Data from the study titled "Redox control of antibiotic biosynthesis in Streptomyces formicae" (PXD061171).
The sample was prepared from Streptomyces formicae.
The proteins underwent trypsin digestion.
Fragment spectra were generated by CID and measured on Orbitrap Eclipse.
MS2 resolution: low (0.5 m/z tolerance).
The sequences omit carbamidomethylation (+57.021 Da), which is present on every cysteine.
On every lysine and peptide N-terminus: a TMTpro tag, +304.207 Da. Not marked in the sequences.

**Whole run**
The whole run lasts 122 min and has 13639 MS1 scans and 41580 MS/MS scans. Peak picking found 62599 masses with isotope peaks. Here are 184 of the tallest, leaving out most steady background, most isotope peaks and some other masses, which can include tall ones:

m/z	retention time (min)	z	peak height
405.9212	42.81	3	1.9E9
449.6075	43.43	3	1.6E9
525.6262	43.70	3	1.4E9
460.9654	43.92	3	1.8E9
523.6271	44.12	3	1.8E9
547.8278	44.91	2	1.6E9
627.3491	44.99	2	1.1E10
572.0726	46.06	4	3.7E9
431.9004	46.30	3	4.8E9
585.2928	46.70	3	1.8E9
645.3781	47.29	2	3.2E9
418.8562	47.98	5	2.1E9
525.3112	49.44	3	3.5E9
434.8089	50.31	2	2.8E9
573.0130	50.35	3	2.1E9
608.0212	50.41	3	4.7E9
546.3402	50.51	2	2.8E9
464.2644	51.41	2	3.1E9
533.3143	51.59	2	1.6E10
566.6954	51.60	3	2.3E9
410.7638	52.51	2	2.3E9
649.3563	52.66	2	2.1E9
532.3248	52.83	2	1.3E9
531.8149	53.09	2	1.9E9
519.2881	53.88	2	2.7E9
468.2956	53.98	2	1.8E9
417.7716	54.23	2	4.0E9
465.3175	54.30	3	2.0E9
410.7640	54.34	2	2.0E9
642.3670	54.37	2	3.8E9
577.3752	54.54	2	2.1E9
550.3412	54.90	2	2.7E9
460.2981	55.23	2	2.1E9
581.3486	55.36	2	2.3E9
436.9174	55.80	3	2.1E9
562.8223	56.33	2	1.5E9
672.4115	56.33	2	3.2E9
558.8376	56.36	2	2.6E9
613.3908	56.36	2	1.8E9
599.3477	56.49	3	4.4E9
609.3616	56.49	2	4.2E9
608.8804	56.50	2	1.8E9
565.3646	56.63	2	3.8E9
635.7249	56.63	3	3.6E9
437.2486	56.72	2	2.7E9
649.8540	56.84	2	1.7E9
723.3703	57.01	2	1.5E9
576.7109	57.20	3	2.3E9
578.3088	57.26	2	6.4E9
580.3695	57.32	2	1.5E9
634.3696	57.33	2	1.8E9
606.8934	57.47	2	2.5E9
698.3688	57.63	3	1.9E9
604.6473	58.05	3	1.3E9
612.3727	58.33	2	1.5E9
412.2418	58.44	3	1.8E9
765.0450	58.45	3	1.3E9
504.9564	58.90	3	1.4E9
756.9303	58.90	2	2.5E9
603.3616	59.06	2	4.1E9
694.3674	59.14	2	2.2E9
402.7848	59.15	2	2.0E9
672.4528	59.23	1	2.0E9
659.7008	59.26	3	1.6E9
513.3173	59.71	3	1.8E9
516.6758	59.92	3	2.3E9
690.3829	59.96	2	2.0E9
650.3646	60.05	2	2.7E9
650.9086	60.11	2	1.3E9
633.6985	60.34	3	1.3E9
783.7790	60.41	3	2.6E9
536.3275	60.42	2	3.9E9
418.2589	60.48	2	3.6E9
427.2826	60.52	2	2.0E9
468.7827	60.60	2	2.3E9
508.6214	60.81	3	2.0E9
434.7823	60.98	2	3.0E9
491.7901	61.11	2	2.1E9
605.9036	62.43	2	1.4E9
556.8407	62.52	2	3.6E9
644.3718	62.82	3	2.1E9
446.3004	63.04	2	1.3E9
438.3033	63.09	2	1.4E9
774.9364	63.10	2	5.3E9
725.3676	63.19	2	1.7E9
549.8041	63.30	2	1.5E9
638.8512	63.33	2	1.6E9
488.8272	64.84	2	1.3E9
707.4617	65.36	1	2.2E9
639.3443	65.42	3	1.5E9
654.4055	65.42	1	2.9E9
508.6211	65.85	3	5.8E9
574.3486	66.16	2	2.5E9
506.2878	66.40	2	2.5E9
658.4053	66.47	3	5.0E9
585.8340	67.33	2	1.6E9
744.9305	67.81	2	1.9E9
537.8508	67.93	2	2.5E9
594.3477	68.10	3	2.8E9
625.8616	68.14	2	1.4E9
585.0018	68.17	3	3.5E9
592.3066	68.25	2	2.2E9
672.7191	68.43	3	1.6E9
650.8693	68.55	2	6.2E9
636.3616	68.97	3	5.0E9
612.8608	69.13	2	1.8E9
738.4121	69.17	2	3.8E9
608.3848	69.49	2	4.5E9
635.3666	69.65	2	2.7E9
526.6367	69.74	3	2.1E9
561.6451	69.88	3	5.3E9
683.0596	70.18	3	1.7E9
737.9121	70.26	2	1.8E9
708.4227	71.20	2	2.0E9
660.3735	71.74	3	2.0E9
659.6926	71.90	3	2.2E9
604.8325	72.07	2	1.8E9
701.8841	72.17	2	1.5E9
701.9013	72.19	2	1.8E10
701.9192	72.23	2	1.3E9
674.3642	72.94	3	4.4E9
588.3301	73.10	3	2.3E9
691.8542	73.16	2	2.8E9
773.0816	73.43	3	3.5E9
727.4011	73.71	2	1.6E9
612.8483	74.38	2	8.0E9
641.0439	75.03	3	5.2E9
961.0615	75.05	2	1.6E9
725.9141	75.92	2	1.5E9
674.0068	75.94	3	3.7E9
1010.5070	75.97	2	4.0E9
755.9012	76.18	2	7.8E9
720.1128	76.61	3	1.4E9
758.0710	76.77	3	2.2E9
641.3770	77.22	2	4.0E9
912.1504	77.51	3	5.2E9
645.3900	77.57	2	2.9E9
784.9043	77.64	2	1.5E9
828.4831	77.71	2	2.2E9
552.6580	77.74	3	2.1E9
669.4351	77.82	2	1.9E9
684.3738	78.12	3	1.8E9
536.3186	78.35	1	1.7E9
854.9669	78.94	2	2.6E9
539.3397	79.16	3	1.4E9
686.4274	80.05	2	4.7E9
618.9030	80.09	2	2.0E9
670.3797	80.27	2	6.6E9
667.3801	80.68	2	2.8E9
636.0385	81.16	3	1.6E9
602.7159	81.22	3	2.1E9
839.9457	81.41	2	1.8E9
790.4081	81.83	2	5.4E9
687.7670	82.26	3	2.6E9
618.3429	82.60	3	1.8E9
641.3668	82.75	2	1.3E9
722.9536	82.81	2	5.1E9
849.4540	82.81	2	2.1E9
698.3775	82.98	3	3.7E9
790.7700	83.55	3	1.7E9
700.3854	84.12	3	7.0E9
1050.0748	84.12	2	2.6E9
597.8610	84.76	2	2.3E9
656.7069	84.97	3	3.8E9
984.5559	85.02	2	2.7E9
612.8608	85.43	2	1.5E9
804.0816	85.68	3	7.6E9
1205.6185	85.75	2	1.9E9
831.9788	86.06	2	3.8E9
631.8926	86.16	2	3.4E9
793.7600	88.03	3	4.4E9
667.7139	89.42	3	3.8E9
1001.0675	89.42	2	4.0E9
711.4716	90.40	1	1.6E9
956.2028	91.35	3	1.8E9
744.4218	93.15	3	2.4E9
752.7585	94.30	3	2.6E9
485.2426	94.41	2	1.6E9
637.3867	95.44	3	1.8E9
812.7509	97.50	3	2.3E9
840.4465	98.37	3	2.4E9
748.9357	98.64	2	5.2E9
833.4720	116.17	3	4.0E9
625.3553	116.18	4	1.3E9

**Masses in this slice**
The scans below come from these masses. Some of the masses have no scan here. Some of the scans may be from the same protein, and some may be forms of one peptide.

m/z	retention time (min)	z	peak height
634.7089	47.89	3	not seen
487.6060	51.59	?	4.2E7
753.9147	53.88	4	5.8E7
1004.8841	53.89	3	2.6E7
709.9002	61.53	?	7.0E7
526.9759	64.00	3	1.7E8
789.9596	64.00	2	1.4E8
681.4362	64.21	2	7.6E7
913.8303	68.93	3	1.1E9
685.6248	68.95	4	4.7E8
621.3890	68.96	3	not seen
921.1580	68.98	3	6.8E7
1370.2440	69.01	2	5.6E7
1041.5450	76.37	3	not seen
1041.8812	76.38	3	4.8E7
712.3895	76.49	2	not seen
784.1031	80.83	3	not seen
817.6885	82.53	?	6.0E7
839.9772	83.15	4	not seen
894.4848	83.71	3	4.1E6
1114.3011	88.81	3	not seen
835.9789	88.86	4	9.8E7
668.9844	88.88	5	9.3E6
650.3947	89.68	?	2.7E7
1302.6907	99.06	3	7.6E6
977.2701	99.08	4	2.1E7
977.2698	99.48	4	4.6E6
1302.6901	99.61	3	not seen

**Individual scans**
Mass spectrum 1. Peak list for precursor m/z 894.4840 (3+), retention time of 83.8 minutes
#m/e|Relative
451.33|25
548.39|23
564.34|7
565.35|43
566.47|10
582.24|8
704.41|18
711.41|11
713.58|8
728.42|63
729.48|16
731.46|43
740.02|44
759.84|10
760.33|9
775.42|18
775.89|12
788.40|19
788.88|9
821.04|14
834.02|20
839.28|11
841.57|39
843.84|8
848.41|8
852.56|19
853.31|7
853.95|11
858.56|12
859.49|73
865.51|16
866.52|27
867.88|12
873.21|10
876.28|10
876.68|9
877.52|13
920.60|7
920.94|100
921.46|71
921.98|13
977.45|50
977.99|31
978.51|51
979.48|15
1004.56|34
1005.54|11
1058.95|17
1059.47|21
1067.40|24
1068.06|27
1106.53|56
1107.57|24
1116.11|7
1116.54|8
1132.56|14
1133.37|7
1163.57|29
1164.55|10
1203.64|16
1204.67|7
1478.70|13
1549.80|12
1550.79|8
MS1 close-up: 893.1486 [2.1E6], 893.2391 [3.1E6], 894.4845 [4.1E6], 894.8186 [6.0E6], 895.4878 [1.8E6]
Call: TATTDAIQGPFAAQYLYNK
Certainty: very high, 99%
Protein: Branched-chain amino acid ABC transporter, amino acid-binding protein (KY5_1964, A0A291Q5U5)
Marked peaks:
451.33	y1
565.35	y2
728.42	y3
841.57	y4
1004.56	y5
1132.56	y6
1203.64	y7
759.84	y10^2
788.40	y11^2
852.56	y12^2
865.51	b6
978.51	b7
1106.53	b8
1163.57	b9
582.24	b9^2
704.41	b11^2
1478.70	b12
740.02	b12^2
1549.80	b13
775.42	b13^2
839.28	b14^2
920.94	b15^2
977.45	b16^2
1059.47	b17^2
1116.54	b18^2
548.39	y2-NH3
848.41	b6-NH3
711.41	y9^2 or y3-NH3
566.47	y2 13C
729.48	y3 13C
979.48	b7 13C
1005.54	y5 13C
1107.57	b8 13C
1133.37	y6 13C
1164.55	b9 13C
1204.67	y7 13C
1550.79	b13 13C

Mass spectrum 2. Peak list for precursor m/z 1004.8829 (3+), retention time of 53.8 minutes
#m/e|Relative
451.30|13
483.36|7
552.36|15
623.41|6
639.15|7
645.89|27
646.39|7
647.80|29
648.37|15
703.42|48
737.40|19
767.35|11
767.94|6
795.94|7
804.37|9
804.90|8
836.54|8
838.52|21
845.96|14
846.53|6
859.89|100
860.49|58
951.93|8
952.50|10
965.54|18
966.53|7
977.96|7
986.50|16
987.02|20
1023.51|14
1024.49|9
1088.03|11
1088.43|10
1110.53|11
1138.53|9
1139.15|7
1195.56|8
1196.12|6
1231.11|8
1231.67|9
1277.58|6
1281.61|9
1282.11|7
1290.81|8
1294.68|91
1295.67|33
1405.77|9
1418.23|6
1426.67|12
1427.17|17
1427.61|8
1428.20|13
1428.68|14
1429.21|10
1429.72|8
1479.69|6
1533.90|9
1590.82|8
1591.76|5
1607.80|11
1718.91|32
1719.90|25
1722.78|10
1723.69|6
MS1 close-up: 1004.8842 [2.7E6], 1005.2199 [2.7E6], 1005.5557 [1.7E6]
Call: KVEPLDDQGQPSSGQTNATK
Certainty: very high, 99%
Protein: Branched-chain amino acid ABC transporter, amino acid-binding protein (KY5_1964, A0A291Q5U5)
Marked peaks:
451.30	y1
552.36	y2
623.41	y3
737.40	y4
838.52	y5
1023.51	y7
1110.53	y8
1294.68	y10
647.80	y10^2
1479.69	y12
1607.80	y13
804.37	y13^2
1722.78	y14
836.54	b2
965.54	b3
483.36	b3^2
1290.81	b6
645.89	b6^2
1405.77	b7
703.42	b7^2
1533.90	b8
767.35	b8^2
1590.82	b9
1718.91	b10
859.89	b10^2
952.50	b12^2
1088.03	b15^2
1195.56	b17^2
1231.11	b18^2
1281.61	b19^2
1277.58	y10-NH3
986.50	b13-H2O^2
1138.53	y19^2 or b16^2
1295.67	y10 13C
1591.76	b9 13C
1719.90	b10 13C
1723.69	y14 13C

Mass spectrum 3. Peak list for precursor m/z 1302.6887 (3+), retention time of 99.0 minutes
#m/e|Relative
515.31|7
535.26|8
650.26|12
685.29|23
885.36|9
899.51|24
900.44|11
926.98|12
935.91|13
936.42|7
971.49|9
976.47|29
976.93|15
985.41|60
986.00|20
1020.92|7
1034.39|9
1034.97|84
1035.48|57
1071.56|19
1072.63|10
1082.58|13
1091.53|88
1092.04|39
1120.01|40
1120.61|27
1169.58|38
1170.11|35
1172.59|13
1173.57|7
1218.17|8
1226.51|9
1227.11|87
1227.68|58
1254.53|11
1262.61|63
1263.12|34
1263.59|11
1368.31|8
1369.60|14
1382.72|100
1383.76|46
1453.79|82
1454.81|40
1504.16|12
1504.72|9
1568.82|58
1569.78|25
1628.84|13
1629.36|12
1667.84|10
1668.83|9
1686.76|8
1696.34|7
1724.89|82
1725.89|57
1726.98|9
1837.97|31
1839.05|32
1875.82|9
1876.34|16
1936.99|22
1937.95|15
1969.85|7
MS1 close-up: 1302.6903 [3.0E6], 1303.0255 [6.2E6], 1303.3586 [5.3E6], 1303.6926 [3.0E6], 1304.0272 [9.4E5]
Call: DDDKGDDAGGGGTTVVIGVDAPLTGDLSALGLGIR
Certainty: very high, 99%
Protein: Branched-chain amino acid ABC transporter, amino acid-binding protein (KY5_1964, A0A291Q5U5)
Marked peaks:
515.31	y5
899.51	y9
1071.56	y11
1172.59	y12
1382.72	y14
1453.79	y15
1568.82	y16
1667.84	y17
1837.97	y19
1936.99	y20
1628.84	y32^2
1686.76	y33^2
535.26	b2
650.26	b3
1082.58	b4
1254.53	b6
1369.60	b7
685.29	b7^2
885.36	b13^2
935.91	b14^2
1969.85	b15
985.41	b15^2
1034.97	b16^2
1091.53	b17^2
1169.58	b19^2
1227.11	b20^2
1262.61	b21^2
1504.16	b26^2
1696.34	b30^2
1218.17	b20-H2O^2
1120.01	b18^2 or y23^2
1724.89	y18 or b31^2
900.44	y9 13C
1072.63	y11 13C
1173.57	y12 13C
1383.76	y14 13C
1454.81	y15 13C
1569.78	y16 13C
1839.05	y19 13C
1937.95	y20 13C

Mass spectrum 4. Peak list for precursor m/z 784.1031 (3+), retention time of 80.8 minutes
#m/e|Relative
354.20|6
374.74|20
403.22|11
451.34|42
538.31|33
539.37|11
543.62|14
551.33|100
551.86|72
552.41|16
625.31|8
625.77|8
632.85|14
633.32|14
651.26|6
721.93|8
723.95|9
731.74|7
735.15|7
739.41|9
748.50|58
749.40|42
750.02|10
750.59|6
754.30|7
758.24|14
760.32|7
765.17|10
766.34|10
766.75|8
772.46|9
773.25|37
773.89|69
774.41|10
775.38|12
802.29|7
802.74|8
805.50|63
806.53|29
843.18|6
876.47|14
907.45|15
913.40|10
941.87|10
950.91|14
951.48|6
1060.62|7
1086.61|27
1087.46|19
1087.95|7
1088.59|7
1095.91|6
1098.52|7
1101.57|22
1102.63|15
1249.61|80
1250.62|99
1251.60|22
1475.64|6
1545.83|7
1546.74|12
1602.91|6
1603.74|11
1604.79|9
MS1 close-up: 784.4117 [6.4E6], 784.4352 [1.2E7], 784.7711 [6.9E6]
Call: LVYYGGEYPQAGPLSK
Certainty: very high, 99%
Protein: Branched-chain amino acid ABC transporter, amino acid-binding protein (KY5_1964, A0A291Q5U5)
Marked peaks:
451.34	y1
538.31	y2
748.50	y4
374.74	y4^2
805.50	y5
403.22	y5^2
876.47	y6
1101.57	y8
551.33	y8^2
632.85	y9^2
754.30	y12^2
1086.61	b7
1249.61	b8
625.31	b8^2
1545.83	b11
773.89	b11^2
1602.91	b12
907.45	b14^2
950.91	b15^2
539.37	y2 13C
806.53	y5 13C
1087.46	b7 13C
1102.63	y8 13C

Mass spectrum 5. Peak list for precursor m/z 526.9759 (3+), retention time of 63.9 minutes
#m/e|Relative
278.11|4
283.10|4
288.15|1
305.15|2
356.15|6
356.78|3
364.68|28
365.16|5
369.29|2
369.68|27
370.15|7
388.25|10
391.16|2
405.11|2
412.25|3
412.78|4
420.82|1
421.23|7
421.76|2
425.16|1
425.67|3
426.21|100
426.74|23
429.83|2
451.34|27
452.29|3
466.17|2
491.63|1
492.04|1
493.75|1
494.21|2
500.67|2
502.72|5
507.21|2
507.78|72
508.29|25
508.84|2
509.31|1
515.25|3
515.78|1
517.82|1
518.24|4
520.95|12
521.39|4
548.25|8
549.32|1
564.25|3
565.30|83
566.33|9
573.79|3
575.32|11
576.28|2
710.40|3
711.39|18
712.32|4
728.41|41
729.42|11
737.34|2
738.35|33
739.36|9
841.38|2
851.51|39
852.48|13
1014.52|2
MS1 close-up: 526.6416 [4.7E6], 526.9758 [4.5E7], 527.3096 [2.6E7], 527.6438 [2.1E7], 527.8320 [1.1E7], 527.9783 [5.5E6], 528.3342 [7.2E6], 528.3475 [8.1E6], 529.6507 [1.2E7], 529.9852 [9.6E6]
Compared with scan 1, the neutral mass is about 1102.52 Da lighter. Recurring here: that scan's y1, y2 and y3. Moved by the same mass, divided by the ion's charge: that scan's b15^2 to 369.68 (b4^2 here), b16^2 to 426.21 (b5^2 here), b17^2 to 507.78 (b6^2 here).
Call: AAQYLYNK
Certainty: very high, 99%
Protein: Branched-chain amino acid ABC transporter, amino acid-binding protein (KY5_1964, A0A291Q5U5)
Marked peaks:
451.34	y1
565.30	y2
728.41	y3
364.68	y3^2
421.23	y4^2
502.72	y5^2
575.32	b3
738.35	b4
369.68	b4^2
851.51	b5
426.21	b5^2
1014.52	b6
507.78	b6^2
711.39	y3-NH3
520.95	precursor-H2O^3
452.29	y1 13C
566.33	y2 13C
576.28	b3 13C
712.32	y3-NH3 13C
729.42	y3 13C
739.36	b4 13C
852.48	b5 13C

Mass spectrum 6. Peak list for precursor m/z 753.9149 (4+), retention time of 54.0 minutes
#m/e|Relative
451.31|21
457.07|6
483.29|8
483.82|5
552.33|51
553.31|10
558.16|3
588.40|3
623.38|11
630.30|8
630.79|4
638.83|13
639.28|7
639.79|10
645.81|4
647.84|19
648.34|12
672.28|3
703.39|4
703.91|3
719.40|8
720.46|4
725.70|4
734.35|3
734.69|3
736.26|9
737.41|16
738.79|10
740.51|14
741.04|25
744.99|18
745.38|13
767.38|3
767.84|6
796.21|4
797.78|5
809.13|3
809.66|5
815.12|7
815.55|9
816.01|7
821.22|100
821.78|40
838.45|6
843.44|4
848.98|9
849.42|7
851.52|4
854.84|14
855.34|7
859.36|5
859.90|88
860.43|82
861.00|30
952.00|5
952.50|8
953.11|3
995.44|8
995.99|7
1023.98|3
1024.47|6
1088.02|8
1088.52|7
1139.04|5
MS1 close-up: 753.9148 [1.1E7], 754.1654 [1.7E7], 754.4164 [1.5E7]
The same neutral mass as scan 2, in a different charge state and at about the same time. Shared peaks include scan 2's b12^2, b15^2, y1, y2, y3, y4, y5 and y10^2.
Call: KVEPLDDQGQPSSGQTNATK
Certainty: very high, 99%
Protein: Branched-chain amino acid ABC transporter, amino acid-binding protein (KY5_1964, A0A291Q5U5)
Marked peaks:
451.31	y1
552.33	y2
623.38	y3
737.41	y4
838.45	y5
647.84	y10^2
740.51	y12^2
588.40	b5^2
859.90	b10^2
952.00	b12^2
1023.98	b14^2
1088.02	b15^2
719.40	y4-H2O
638.83	y10-H2O^2
553.31	y2 13C

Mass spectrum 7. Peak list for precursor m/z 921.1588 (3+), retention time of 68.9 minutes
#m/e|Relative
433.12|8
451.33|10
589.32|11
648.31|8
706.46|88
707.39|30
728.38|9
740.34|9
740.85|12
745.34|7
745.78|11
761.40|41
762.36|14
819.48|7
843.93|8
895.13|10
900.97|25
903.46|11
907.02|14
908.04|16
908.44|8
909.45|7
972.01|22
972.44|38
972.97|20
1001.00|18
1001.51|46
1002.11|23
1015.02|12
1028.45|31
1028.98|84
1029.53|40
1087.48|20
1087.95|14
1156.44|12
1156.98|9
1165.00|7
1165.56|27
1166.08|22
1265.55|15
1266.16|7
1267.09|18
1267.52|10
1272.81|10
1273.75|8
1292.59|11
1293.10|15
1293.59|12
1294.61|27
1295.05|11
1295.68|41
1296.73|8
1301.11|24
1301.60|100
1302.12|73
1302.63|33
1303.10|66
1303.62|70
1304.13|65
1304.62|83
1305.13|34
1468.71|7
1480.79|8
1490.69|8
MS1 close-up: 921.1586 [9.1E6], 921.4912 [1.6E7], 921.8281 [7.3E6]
Call: QGVGDYATSVGQPVEQLPSAK + a sodium ion in place of a proton (+21.982 Da) (site open)
Certainty: low, 40%
Protein: Branched-chain amino acid ABC transporter, amino acid-binding protein (KY5_1964, A0A291Q5U5), if the peptide is right
Marked peaks:
451.33	y1
706.46	y4
819.48	y5
1294.61	y9
740.85	y11^2
1001.51	y16^2
1087.48	y18^2
1165.00	y20^2
433.12	b1
589.32	b3
761.40	b5
908.04	b15^2
972.44	b16^2
1028.98	b17^2
707.39	y4 13C
762.36	b5 13C

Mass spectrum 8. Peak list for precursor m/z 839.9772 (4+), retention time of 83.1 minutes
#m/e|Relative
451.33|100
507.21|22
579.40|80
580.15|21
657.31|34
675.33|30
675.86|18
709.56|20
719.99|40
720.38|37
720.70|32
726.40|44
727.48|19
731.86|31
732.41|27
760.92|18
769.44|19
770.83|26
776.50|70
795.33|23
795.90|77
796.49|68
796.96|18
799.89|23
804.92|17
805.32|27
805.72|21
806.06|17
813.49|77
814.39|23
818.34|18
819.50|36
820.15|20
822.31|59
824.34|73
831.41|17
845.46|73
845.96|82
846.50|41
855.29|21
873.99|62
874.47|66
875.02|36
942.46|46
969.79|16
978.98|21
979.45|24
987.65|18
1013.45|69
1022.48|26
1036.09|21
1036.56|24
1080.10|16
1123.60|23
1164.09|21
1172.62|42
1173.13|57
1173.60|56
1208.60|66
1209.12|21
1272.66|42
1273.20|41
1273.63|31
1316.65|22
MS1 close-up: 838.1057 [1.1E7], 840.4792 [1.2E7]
Call: LVADKDVLGAVGPLNSSVAESM[+15.9949]QK
Certainty: very high, 99%
Protein: Branched-chain amino acid ABC transporter, amino acid-binding protein (KY5_1964, A0A291Q5U5)
Marked peaks:
451.33	y1
579.40	y2
726.40	y3
813.49	y4
942.46	y5
1013.45	y6
731.86	b8^2
795.90	b10^2
845.46	b11^2
874.47	b12^2
979.45	b14^2
1036.56	b15^2
1080.10	b16^2
1123.60	b17^2
1173.13	b18^2
1208.60	b19^2
1272.66	b20^2
1316.65	b21^2
727.48	y3 13C
814.39	y4 13C

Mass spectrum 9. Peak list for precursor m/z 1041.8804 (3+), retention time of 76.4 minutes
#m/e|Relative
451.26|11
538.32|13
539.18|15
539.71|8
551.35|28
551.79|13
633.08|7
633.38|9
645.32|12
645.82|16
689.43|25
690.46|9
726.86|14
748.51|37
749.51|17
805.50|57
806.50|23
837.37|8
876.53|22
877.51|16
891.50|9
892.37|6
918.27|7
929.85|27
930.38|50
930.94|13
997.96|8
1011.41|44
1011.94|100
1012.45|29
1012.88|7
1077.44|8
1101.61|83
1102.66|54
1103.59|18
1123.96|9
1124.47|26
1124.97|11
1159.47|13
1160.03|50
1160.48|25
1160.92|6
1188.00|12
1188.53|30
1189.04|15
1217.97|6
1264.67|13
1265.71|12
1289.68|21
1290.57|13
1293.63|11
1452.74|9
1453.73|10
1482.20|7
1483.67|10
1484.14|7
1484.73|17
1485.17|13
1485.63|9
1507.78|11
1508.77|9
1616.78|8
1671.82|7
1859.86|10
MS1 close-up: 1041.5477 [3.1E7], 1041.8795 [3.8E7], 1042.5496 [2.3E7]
Call: IRN[+0.9840]SDADLVYYGGEYPQAGPLSK at M+1
Certainty: high, 90%
Protein: Branched-chain amino acid ABC transporter, amino acid-binding protein (KY5_1964, A0A291Q5U5)
Marked peaks:
451.26	y1
538.32	y2
748.51	y4
805.50	y5
876.53	y6
1101.61	y8
551.35	y8^2
1264.67	y9
633.08	y9^2
1507.78	y12
1217.97	y20^2
689.43	b3
891.50	b5
1077.44	b7
539.18	b7^2
1289.68	b9
645.82	b9^2
1452.74	b10
726.86	b10^2
837.37	b12^2
930.38	b14^2
1011.94	b15^2
1124.47	b17^2
1160.03	b18^2
1188.53	b19^2
1293.63	b21^2
690.46	b3 13C
749.51	y4 13C
806.50	y5 13C
877.51	y6 13C
892.37	b5 13C
1102.66	y8 13C
1265.71	y9 13C
1290.57	b9 13C
1453.73	b10 13C
1508.77	y12 13C

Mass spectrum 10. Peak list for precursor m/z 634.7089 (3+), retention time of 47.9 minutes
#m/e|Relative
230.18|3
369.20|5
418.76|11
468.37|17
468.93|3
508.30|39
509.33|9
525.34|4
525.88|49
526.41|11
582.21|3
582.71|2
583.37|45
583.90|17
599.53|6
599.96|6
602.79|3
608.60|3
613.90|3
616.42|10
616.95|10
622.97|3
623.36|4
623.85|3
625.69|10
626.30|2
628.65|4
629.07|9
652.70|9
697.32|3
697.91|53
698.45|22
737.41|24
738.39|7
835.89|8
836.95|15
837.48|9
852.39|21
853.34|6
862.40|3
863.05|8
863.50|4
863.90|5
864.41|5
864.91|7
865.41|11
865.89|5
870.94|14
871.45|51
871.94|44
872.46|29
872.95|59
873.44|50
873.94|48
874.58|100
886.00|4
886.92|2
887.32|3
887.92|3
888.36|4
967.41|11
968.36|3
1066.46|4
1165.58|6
Call: KVVDDNDGK
Certainty: very high, 99%
Protein: Branched-chain amino acid ABC transporter, amino acid-binding protein (KY5_1964, A0A291Q5U5)
Marked peaks:
508.30	y2
623.36	y3
852.39	y5
967.41	y6
1066.46	y7
418.76	b2^2
468.37	b3^2
525.88	b4^2
697.91	b7^2
583.37	y8^2 or b5^2
737.41	y4 or b1
509.33	y2 13C
853.34	y5 13C
968.36	y6 13C

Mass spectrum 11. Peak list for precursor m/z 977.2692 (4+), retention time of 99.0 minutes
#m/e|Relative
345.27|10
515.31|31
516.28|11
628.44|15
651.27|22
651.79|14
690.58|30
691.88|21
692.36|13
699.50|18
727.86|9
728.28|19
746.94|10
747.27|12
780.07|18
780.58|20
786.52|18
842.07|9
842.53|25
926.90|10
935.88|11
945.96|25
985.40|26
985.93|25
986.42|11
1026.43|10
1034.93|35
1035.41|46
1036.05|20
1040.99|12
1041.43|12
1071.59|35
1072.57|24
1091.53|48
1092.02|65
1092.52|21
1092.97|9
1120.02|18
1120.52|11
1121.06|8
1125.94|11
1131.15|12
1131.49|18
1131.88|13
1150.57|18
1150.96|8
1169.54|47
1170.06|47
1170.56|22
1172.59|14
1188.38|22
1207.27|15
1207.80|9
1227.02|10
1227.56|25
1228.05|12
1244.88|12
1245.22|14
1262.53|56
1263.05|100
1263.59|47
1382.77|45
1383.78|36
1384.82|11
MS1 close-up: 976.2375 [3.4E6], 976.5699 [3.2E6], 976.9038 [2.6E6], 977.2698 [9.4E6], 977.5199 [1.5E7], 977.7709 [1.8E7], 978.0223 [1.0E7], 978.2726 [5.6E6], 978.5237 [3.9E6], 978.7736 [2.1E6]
Same neutral mass as scan 3, at another charge and at about the same time. Recurring here: scan 3's b17^2, b19^2, b20^2, b21^2, y5, y11, y12 and y14.
Call: DDDKGDDAGGGGTTVVIGVDAPLTGDLSALGLGIR
Certainty: high, 90%
Protein: Branched-chain amino acid ABC transporter, amino acid-binding protein (KY5_1964, A0A291Q5U5)
Marked peaks:
345.27	y3
515.31	y5
628.44	y6
699.50	y7
786.52	y8
1071.59	y11
1172.59	y12
1382.77	y14
691.88	y14^2
935.88	b14^2
985.40	b15^2
1035.41	b16^2
1092.02	b17^2
1120.52	b18^2
1170.06	b19^2
1227.56	b20^2
1263.05	b21^2
516.28	y5 13C
1072.57	y11 13C
1383.78	y14 13C

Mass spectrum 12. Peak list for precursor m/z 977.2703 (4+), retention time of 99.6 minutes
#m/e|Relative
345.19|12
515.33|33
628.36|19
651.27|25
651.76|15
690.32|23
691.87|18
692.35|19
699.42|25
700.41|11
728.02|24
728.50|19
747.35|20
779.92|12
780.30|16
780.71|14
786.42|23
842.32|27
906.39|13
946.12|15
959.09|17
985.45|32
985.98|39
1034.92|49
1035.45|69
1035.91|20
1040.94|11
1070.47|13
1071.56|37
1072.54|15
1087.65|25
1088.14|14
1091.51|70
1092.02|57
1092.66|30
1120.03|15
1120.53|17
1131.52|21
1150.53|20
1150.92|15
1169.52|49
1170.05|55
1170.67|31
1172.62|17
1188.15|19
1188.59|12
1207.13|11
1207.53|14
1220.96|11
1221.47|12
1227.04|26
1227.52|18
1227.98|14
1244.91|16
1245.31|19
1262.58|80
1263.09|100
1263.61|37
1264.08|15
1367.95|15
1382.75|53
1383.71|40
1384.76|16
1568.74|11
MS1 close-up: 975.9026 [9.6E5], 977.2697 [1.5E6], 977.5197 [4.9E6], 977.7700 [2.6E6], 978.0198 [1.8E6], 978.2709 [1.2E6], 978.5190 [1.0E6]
The same precursor as scan 11. Shared peaks include that scan's y5, y6, y7, y8, y11, y12, y14 and y14^2.
Call: DDDKGDDAGGGGTTVVIGVDAPLTGDLSALGLGIR
Certainty: high, 90%
Protein: Branched-chain amino acid ABC transporter, amino acid-binding protein (KY5_1964, A0A291Q5U5)
Marked peaks:
345.19	y3
515.33	y5
628.36	y6
699.42	y7
786.42	y8
1071.56	y11
1172.62	y12
1382.75	y14
691.87	y14^2
1568.74	y16
985.98	b15^2
1035.45	b16^2
1091.51	b17^2
1120.53	b18^2
1170.05	b19^2
1227.04	b20^2
1263.09	b21^2
1367.95	b23^2
700.41	y7 13C
1072.54	y11 13C
1383.71	y14 13C

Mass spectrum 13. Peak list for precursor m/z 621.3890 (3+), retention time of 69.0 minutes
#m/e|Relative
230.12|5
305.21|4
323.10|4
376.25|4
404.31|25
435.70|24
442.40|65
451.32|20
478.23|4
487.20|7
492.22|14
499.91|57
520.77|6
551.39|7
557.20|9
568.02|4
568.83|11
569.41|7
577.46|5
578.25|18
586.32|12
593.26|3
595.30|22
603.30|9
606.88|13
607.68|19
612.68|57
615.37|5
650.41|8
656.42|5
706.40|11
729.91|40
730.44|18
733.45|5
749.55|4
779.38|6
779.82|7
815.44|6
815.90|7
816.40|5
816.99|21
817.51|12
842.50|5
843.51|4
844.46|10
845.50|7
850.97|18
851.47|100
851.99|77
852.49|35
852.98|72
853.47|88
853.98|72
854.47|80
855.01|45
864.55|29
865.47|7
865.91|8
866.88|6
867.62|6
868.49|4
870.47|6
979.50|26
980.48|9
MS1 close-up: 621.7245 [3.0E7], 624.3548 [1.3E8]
Call: VFVVDDKK
Certainty: very high, 99%
Protein: Branched-chain amino acid ABC transporter, amino acid-binding protein (KY5_1964, A0A291Q5U5)
Marked peaks:
451.32	y1
442.40	y2^2
499.91	y3^2
557.20	y4^2
606.88	y5^2
656.42	y6^2
729.91	y7^2
404.31	b1
551.39	b2
650.41	b3
749.55	b4
864.55	b5
979.50	b6
706.40	b7^2
376.25	a1
865.47	b5 13C
980.48	b6 13C

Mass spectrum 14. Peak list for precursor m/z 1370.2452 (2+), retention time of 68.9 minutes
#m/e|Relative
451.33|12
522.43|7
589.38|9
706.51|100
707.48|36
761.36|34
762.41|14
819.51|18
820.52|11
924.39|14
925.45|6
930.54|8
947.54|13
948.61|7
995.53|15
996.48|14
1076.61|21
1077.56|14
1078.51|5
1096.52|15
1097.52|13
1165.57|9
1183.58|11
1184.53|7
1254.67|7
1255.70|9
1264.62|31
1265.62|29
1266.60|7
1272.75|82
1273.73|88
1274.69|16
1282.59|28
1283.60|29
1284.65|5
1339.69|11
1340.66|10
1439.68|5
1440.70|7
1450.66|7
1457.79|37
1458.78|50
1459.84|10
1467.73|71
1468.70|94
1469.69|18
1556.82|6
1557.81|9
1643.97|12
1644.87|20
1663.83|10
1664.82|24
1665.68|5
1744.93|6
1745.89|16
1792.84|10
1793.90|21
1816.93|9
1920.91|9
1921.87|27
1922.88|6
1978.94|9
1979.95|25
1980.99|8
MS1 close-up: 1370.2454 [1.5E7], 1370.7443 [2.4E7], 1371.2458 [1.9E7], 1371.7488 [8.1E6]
Call: QGVGDYATSVGQPVEQLPSAK
Certainty: very high, 99%
Protein: Branched-chain amino acid ABC transporter, amino acid-binding protein (KY5_1964, A0A291Q5U5)
Marked peaks:
451.33	y1
522.43	y2
706.51	y4
819.51	y5
947.54	y6
1076.61	y7
1272.75	y9
1457.79	y11
1556.82	y12
1643.97	y13
1744.93	y14
1978.94	y16
589.38	b3
761.36	b5
924.39	b6
995.53	b7
1096.52	b8
1183.58	b9
1282.59	b10
1339.69	b11
1467.73	b12
1663.83	b14
1792.84	b15
1920.91	b16
930.54	y6-NH3
1255.70	y9-NH3
1440.70	y11-NH3
1165.57	b9-H2O
1264.62	b10-H2O
1450.66	b12-NH3
707.48	y4 13C
762.41	b5 13C
820.52	y5 13C
925.45	b6 13C
948.61	y6 13C
1077.56	y7 13C
1184.53	b9 13C
1283.60	b10 13C
1340.66	b11 13C

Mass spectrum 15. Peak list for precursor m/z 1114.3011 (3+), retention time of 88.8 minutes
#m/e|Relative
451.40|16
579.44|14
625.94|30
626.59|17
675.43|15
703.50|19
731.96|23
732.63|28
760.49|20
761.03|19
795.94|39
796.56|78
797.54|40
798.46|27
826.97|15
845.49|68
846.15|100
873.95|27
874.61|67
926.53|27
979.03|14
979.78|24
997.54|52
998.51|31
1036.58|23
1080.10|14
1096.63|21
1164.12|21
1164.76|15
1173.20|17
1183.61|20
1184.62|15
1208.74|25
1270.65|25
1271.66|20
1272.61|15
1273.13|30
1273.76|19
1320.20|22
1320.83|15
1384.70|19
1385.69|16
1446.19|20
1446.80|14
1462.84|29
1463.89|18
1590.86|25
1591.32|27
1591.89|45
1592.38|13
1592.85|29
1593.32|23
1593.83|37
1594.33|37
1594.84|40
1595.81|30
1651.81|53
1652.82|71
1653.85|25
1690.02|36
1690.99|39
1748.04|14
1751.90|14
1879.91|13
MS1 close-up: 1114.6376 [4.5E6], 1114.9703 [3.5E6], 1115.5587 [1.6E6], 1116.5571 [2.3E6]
Compared with scan 8, the neutral mass is about 16.00 Da lighter. Recurring here: scan 8's b10^2, b11^2, b14^2, b15^2, b16^2, b20^2, y1 and y2. Moved by the same mass: scan 8's y5 to 926.53, y6 to 997.54.
Call: LVADKDVLGAVGPLNSSVAESMQK
Certainty: very high, 99%
Protein: Branched-chain amino acid ABC transporter, amino acid-binding protein (KY5_1964, A0A291Q5U5)
Marked peaks:
451.40	y1
579.44	y2
926.53	y5
997.54	y6
1096.63	y7
1183.61	y8
1270.65	y9
1384.70	y10
1594.84	y12
1651.81	y13
1320.20	y20^2
703.50	b4
625.94	b6^2
731.96	b8^2
760.49	b9^2
1590.86	b10
795.94	b10^2
1690.02	b11
845.49	b11^2
873.95	b12^2
979.03	b14^2
1036.58	b15^2
1080.10	b16^2
1273.13	b20^2
1446.19	b23^2
675.43	b7^2 or a4
998.51	y6 13C
1184.62	y8 13C
1271.66	y9 13C
1385.69	y10 13C
1595.81	y12 13C
1690.99	b11 13C

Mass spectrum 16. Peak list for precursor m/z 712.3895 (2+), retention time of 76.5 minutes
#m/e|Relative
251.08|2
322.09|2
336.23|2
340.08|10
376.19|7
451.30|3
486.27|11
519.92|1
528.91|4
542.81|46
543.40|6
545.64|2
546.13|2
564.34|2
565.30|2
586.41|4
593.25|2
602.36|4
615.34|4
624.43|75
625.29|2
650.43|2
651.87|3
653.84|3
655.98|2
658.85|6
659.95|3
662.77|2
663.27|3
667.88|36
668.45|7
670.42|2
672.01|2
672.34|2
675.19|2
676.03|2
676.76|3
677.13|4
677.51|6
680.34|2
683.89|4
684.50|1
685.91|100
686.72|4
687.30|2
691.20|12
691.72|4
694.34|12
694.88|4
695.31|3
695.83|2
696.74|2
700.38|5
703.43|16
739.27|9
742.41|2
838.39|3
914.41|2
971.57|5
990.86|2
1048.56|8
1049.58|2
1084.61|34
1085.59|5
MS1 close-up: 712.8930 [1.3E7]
Call: APLVGGDGIYSA
Certainty: very high, 99%
Protein: Branched-chain amino acid ABC transporter, amino acid-binding protein (KY5_1964, A0A291Q5U5)
Marked peaks:
340.08	y3
739.27	y8
838.39	y9
1048.56	y11
376.19	b1
586.41	b3
971.57	b8
1084.61	b9
322.09	y3-H2O
703.43	precursor-H2O^2
1049.58	y11 13C
1085.59	b9 13C

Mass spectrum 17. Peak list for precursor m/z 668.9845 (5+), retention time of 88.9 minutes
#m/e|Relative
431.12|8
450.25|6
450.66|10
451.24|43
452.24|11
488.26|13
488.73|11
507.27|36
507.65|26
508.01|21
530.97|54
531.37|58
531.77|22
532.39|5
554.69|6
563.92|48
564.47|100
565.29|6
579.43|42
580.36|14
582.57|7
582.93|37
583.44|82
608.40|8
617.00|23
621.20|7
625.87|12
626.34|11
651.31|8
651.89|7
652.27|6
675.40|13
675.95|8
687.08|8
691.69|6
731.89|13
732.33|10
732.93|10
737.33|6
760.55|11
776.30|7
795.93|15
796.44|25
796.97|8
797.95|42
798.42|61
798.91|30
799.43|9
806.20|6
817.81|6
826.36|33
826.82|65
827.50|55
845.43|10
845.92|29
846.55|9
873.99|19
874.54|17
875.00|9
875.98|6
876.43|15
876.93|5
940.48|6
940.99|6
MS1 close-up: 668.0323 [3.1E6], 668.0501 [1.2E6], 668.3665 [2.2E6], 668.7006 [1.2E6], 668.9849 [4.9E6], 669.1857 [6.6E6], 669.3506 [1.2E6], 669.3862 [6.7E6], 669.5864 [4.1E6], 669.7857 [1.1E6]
Same neutral mass as scan 15, at another charge and at about the same time. Recurring here: scan 15's b8^2, b9^2, b12^2, y1 and y2.
Call: LVADKDVLGAVGPLNSSVAESMQK
Certainty: high, 90%
Protein: Branched-chain amino acid ABC transporter, amino acid-binding protein (KY5_1964, A0A291Q5U5)
Marked peaks:
451.24	y1
579.43	y2
798.42	y12^2
826.82	y13^2
876.43	y14^2
732.33	b8^2
760.55	b9^2
873.99	b12^2
675.40	b7^2 or a4
452.24	y1 13C
580.36	y2 13C

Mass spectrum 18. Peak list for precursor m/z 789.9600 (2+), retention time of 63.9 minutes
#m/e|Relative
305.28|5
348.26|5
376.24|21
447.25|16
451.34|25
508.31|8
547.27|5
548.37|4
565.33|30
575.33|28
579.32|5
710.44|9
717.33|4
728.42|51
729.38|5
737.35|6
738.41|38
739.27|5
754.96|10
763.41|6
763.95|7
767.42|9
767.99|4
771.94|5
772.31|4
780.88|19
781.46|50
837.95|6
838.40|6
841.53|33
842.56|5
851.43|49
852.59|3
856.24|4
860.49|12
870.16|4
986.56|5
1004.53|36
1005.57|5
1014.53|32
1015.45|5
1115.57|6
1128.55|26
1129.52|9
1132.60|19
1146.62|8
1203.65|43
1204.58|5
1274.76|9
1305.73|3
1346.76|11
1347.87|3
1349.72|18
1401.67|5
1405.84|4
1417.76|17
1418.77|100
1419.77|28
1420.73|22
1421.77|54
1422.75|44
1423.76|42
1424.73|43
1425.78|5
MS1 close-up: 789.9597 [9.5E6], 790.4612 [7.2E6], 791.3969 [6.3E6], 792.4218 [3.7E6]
Same neutral mass as scan 5, in a different charge state and at about the same time. The peaks in common include that scan's b3, b4, b5, b6, y1, y2 and y3.
Call: AAQYLYNK
Certainty: very high, 99%
Protein: Branched-chain amino acid ABC transporter, amino acid-binding protein (KY5_1964, A0A291Q5U5)
Marked peaks:
451.34	y1
565.33	y2
728.42	y3
841.53	y4
1004.53	y5
1132.60	y6
1203.65	y7
376.24	b1
447.25	b2
575.33	b3
738.41	b4
851.43	b5
1014.53	b6
1128.55	b7
1115.57	y6-NH3
348.26	a1
710.44	y3-H2O or a4
780.88	precursor-H2O^2
729.38	y3 13C
739.27	b4 13C
842.56	y4 13C
852.59	b5 13C
1005.57	y5 13C
1015.45	b6 13C
1129.52	b7 13C
1204.58	y7 13C

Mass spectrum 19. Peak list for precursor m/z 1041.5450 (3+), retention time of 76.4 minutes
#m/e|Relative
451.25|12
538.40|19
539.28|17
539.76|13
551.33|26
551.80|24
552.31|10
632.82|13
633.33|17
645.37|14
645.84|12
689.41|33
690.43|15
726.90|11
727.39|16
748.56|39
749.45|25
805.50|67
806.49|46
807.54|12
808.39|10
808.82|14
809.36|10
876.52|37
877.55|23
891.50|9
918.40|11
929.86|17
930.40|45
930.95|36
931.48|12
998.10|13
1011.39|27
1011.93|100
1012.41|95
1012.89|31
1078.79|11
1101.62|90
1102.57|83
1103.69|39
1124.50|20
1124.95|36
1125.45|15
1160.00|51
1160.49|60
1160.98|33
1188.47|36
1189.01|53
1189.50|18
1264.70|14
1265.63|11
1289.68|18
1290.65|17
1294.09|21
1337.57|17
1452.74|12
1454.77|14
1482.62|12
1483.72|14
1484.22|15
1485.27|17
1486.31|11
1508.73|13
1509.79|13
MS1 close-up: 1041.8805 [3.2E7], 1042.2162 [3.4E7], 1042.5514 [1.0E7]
Relative to scan 4, this peptide measures about 772.33 Da heavier. Shared peaks include scan 4's y1, y2, y4, y5, y6, y8, y8^2 and y9^2. Moved by the same mass, divided by the ion's charge: that scan's b8^2 to 1011.93 (b15^2 here), b11^2 to 1160.00 (b18^2 here).
Call: IRN[+0.9840]SDADLVYYGGEYPQAGPLSK
Certainty: high, 85%
Lower-ranked matches: IR[+0.9840]NSDADLVYYGGEYPQAGPLSK - very low, 5%
Protein: Branched-chain amino acid ABC transporter, amino acid-binding protein (KY5_1964, A0A291Q5U5)
Marked peaks (first sequence):
451.25	y1
538.40	y2
748.56	y4
805.50	y5
876.52	y6
1101.62	y8
551.33	y8^2
1264.70	y9
632.82	y9^2
689.41	b3
891.50	b5
539.76	b7^2
1289.68	b9
645.37	b9^2
1452.74	b10
727.39	b10^2
930.40	b14^2
1011.93	b15^2
1124.50	b17^2
1160.00	b18^2
1188.47	b19^2
690.43	b3 13C
877.55	y6 13C
1265.63	y9 13C
1290.65	b9 13C

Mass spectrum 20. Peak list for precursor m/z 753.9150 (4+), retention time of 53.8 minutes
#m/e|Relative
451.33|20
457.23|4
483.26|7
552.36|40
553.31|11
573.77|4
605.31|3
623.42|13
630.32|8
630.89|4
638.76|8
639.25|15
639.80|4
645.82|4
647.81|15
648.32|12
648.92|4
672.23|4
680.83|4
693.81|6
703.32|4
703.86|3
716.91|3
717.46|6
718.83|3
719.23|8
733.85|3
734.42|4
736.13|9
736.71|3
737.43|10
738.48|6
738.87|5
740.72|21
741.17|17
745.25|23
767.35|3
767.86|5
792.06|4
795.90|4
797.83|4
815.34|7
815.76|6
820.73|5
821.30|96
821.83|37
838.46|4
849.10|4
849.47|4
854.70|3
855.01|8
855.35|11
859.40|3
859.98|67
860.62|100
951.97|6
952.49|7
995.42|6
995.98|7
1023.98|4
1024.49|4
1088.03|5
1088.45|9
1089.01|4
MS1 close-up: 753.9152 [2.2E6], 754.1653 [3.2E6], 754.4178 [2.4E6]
The same precursor as scan 6 and at about the same time. Shared peaks include that scan's b15^2, y1, y2, y3, y4, y5, y10^2 and y12^2.
Call: KVEPLDDQGQPSSGQTNATK
Certainty: very high, 99%
Protein: Branched-chain amino acid ABC transporter, amino acid-binding protein (KY5_1964, A0A291Q5U5)
Marked peaks:
451.33	y1
552.36	y2
623.42	y3
737.43	y4
838.46	y5
647.81	y10^2
740.72	y12^2
859.98	b10^2
951.97	b12^2
1088.03	b15^2
553.31	y2 13C
738.48	y4 13C

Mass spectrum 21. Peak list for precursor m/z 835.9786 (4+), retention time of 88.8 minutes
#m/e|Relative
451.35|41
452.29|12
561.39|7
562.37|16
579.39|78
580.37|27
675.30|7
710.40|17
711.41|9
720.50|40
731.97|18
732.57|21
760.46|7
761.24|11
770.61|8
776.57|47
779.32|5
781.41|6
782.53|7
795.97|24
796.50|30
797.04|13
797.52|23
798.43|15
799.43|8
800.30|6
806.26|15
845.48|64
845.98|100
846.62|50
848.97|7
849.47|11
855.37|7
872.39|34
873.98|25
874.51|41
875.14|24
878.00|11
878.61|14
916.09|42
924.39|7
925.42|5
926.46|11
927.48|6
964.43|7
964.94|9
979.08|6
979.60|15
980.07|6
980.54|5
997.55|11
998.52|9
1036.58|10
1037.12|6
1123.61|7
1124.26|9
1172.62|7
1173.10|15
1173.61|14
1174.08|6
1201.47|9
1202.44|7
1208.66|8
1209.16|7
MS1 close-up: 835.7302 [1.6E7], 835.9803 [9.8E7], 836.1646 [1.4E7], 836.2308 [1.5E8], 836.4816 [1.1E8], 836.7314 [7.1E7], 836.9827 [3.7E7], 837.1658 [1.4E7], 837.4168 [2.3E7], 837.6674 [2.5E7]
The same neutral mass as scan 17, at another charge and at about the same time. Shared peaks include scan 17's b8^2, b9^2, y1 and y2.
Call: LVADKDVLGAVGPLNSSVAESMQK
Certainty: very high, 99%
Protein: Branched-chain amino acid ABC transporter, amino acid-binding protein (KY5_1964, A0A291Q5U5)
Marked peaks:
451.35	y1
579.39	y2
710.40	y3
926.46	y5
997.55	y6
731.97	b8^2
760.46	b9^2
795.97	b10^2
845.98	b11^2
874.51	b12^2
979.08	b14^2
1036.58	b15^2
1173.10	b18^2
1208.66	b19^2
561.39	y2-H2O
562.37	y2-NH3
1037.12	y18-H2O^2
452.29	y1 13C
580.37	y2 13C
711.41	y3 13C
927.48	y5 13C
998.52	y6 13C

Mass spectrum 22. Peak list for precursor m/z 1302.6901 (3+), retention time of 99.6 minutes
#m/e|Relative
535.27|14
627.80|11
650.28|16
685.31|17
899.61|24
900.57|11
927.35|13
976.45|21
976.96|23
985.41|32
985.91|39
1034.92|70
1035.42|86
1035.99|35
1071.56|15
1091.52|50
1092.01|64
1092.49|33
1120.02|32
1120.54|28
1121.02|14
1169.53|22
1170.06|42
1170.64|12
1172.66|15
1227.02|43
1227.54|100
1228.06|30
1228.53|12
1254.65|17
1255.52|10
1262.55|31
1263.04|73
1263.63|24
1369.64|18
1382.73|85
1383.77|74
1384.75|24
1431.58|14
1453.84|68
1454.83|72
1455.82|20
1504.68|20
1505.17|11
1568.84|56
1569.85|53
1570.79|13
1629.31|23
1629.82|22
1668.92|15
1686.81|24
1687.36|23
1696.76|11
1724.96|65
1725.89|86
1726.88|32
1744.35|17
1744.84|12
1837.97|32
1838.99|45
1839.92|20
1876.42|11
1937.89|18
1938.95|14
Same neutral mass as scan 11, at another charge. Recurring here: scan 11's b17^2, b18^2, b19^2, b20^2, b21^2, y11, y12 and y14.
Call: DDDKGDDAGGGGTTVVIGVDAPLTGDLSALGLGIR
Certainty: very high, 99%
Protein: Branched-chain amino acid ABC transporter, amino acid-binding protein (KY5_1964, A0A291Q5U5)
Marked peaks:
899.61	y9
1071.56	y11
1172.66	y12
1382.73	y14
1453.84	y15
1568.84	y16
1837.97	y19
1629.31	y32^2
1686.81	y33^2
1744.35	y34^2
535.27	b2
650.28	b3
1254.65	b6
627.80	b6^2
1369.64	b7
685.31	b7^2
1668.92	b12
985.41	b15^2
1034.92	b16^2
1092.01	b17^2
1120.54	b18^2
1170.06	b19^2
1227.54	b20^2
1263.04	b21^2
1504.68	b26^2
1696.76	b30^2
1687.36	b30-H2O^2
1724.96	y18 or b31^2
900.57	y9 13C
1255.52	b6 13C
1383.77	y14 13C
1454.83	y15 13C
1569.85	y16 13C

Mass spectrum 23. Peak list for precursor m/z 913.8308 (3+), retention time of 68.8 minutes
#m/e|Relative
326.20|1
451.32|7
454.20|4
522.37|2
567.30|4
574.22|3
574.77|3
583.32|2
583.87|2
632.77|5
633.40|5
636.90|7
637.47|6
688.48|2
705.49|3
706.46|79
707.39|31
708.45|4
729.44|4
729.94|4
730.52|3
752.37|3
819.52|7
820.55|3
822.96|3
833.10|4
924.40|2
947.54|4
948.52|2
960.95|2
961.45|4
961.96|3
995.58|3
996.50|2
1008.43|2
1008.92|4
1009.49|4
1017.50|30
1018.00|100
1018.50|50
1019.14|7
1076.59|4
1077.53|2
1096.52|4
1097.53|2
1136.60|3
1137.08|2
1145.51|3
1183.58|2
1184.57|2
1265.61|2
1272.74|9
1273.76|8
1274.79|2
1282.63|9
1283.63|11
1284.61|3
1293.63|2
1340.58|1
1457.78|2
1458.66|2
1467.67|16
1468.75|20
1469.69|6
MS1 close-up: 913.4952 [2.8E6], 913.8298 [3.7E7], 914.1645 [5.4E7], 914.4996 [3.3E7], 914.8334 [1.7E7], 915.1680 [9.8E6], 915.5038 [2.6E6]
Same neutral mass as scan 14, at another charge and at about the same time. Recurring here: that scan's y1, y2, y4, y5, y6, y7, y9 and y11.
Call: QGVGDYATSVGQPVEQLPSAK
Certainty: very high, 99%
Protein: Branched-chain amino acid ABC transporter, amino acid-binding protein (KY5_1964, A0A291Q5U5)
Marked peaks:
451.32	y1
522.37	y2
706.46	y4
819.52	y5
947.54	y6
1076.59	y7
1272.74	y9
636.90	y9^2
1457.78	y11
729.44	y11^2
995.58	b7
1096.52	b8
1183.58	b9
1282.63	b10
1467.67	b12
1018.00	b17^2
632.77	b10-H2O^2
707.39	y4 13C
820.55	y5 13C
948.52	y6 13C
996.50	b7 13C
1077.53	y7 13C
1097.53	b8 13C
1273.76	y9 13C
1458.66	y11 13C

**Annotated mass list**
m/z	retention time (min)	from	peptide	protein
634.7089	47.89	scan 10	KVVDDNDGK	Branched-chain amino acid ABC transporter, amino acid-binding protein (A0A291Q5U5)
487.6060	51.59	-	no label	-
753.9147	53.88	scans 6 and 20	KVEPLDDQGQPSSGQTNATK	Branched-chain amino acid ABC transporter, amino acid-binding protein (A0A291Q5U5)
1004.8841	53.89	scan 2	KVEPLDDQGQPSSGQTNATK	Branched-chain amino acid ABC transporter, amino acid-binding protein (A0A291Q5U5)
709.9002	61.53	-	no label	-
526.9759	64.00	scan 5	AAQYLYNK	Branched-chain amino acid ABC transporter, amino acid-binding protein (A0A291Q5U5)
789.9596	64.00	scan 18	AAQYLYNK	Branched-chain amino acid ABC transporter, amino acid-binding protein (A0A291Q5U5)
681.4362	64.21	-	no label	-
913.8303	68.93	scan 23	QGVGDYATSVGQPVEQLPSAK	Branched-chain amino acid ABC transporter, amino acid-binding protein (A0A291Q5U5)
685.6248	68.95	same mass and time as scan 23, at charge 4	QGVGDYATSVGQPVEQLPSAK	Branched-chain amino acid ABC transporter, amino acid-binding protein (A0A291Q5U5)
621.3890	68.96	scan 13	VFVVDDKK	Branched-chain amino acid ABC transporter, amino acid-binding protein (A0A291Q5U5)
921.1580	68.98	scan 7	QGVGDYATSVGQPVEQLPSAK with a sodium ion in place of a proton (+21.982 Da); the site is not settled (only a guess)	Branched-chain amino acid ABC transporter, amino acid-binding protein (A0A291Q5U5), if the peptide is right
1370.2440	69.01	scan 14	QGVGDYATSVGQPVEQLPSAK	Branched-chain amino acid ABC transporter, amino acid-binding protein (A0A291Q5U5)
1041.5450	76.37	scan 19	IRN[+0.9840]SDADLVYYGGEYPQAGPLSK (site uncertain)	Branched-chain amino acid ABC transporter, amino acid-binding protein (A0A291Q5U5)
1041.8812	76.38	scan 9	IRN[+0.9840]SDADLVYYGGEYPQAGPLSK at M+1	Branched-chain amino acid ABC transporter, amino acid-binding protein (A0A291Q5U5)
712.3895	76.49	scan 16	APLVGGDGIYSA	Branched-chain amino acid ABC transporter, amino acid-binding protein (A0A291Q5U5)
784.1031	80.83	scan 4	LVYYGGEYPQAGPLSK	Branched-chain amino acid ABC transporter, amino acid-binding protein (A0A291Q5U5)
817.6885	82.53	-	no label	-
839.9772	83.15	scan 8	LVADKDVLGAVGPLNSSVAESM[+15.9949]QK	Branched-chain amino acid ABC transporter, amino acid-binding protein (A0A291Q5U5)
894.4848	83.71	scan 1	TATTDAIQGPFAAQYLYNK	Branched-chain amino acid ABC transporter, amino acid-binding protein (A0A291Q5U5)
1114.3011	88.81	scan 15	LVADKDVLGAVGPLNSSVAESMQK	Branched-chain amino acid ABC transporter, amino acid-binding protein (A0A291Q5U5)
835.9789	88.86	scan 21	LVADKDVLGAVGPLNSSVAESMQK	Branched-chain amino acid ABC transporter, amino acid-binding protein (A0A291Q5U5)
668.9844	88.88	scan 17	LVADKDVLGAVGPLNSSVAESMQK	Branched-chain amino acid ABC transporter, amino acid-binding protein (A0A291Q5U5)
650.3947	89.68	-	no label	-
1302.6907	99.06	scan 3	DDDKGDDAGGGGTTVVIGVDAPLTGDLSALGLGIR	Branched-chain amino acid ABC transporter, amino acid-binding protein (A0A291Q5U5)
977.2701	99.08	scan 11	DDDKGDDAGGGGTTVVIGVDAPLTGDLSALGLGIR	Branched-chain amino acid ABC transporter, amino acid-binding protein (A0A291Q5U5)
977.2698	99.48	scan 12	DDDKGDDAGGGGTTVVIGVDAPLTGDLSALGLGIR	Branched-chain amino acid ABC transporter, amino acid-binding protein (A0A291Q5U5)
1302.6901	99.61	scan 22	DDDKGDDAGGGGTTVVIGVDAPLTGDLSALGLGIR	Branched-chain amino acid ABC transporter, amino acid-binding protein (A0A291Q5U5)

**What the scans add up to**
- Scans 1, 2, 3, 4, 5, 6, 8, 9, 10, 11, 12, 13, 14, 15, 16, 17, 18, 19, 20, 21, 22 and 23: 11 peptides of Branched-chain amino acid ABC transporter, amino acid-binding protein (KY5_1964, A0A291Q5U5). These scans cover residues 27-61, 83-126, 166-184, 190-197, 238-260, 269-280, 289-309 and 344-352 of its 418 residues. Scan 7 may belong here too.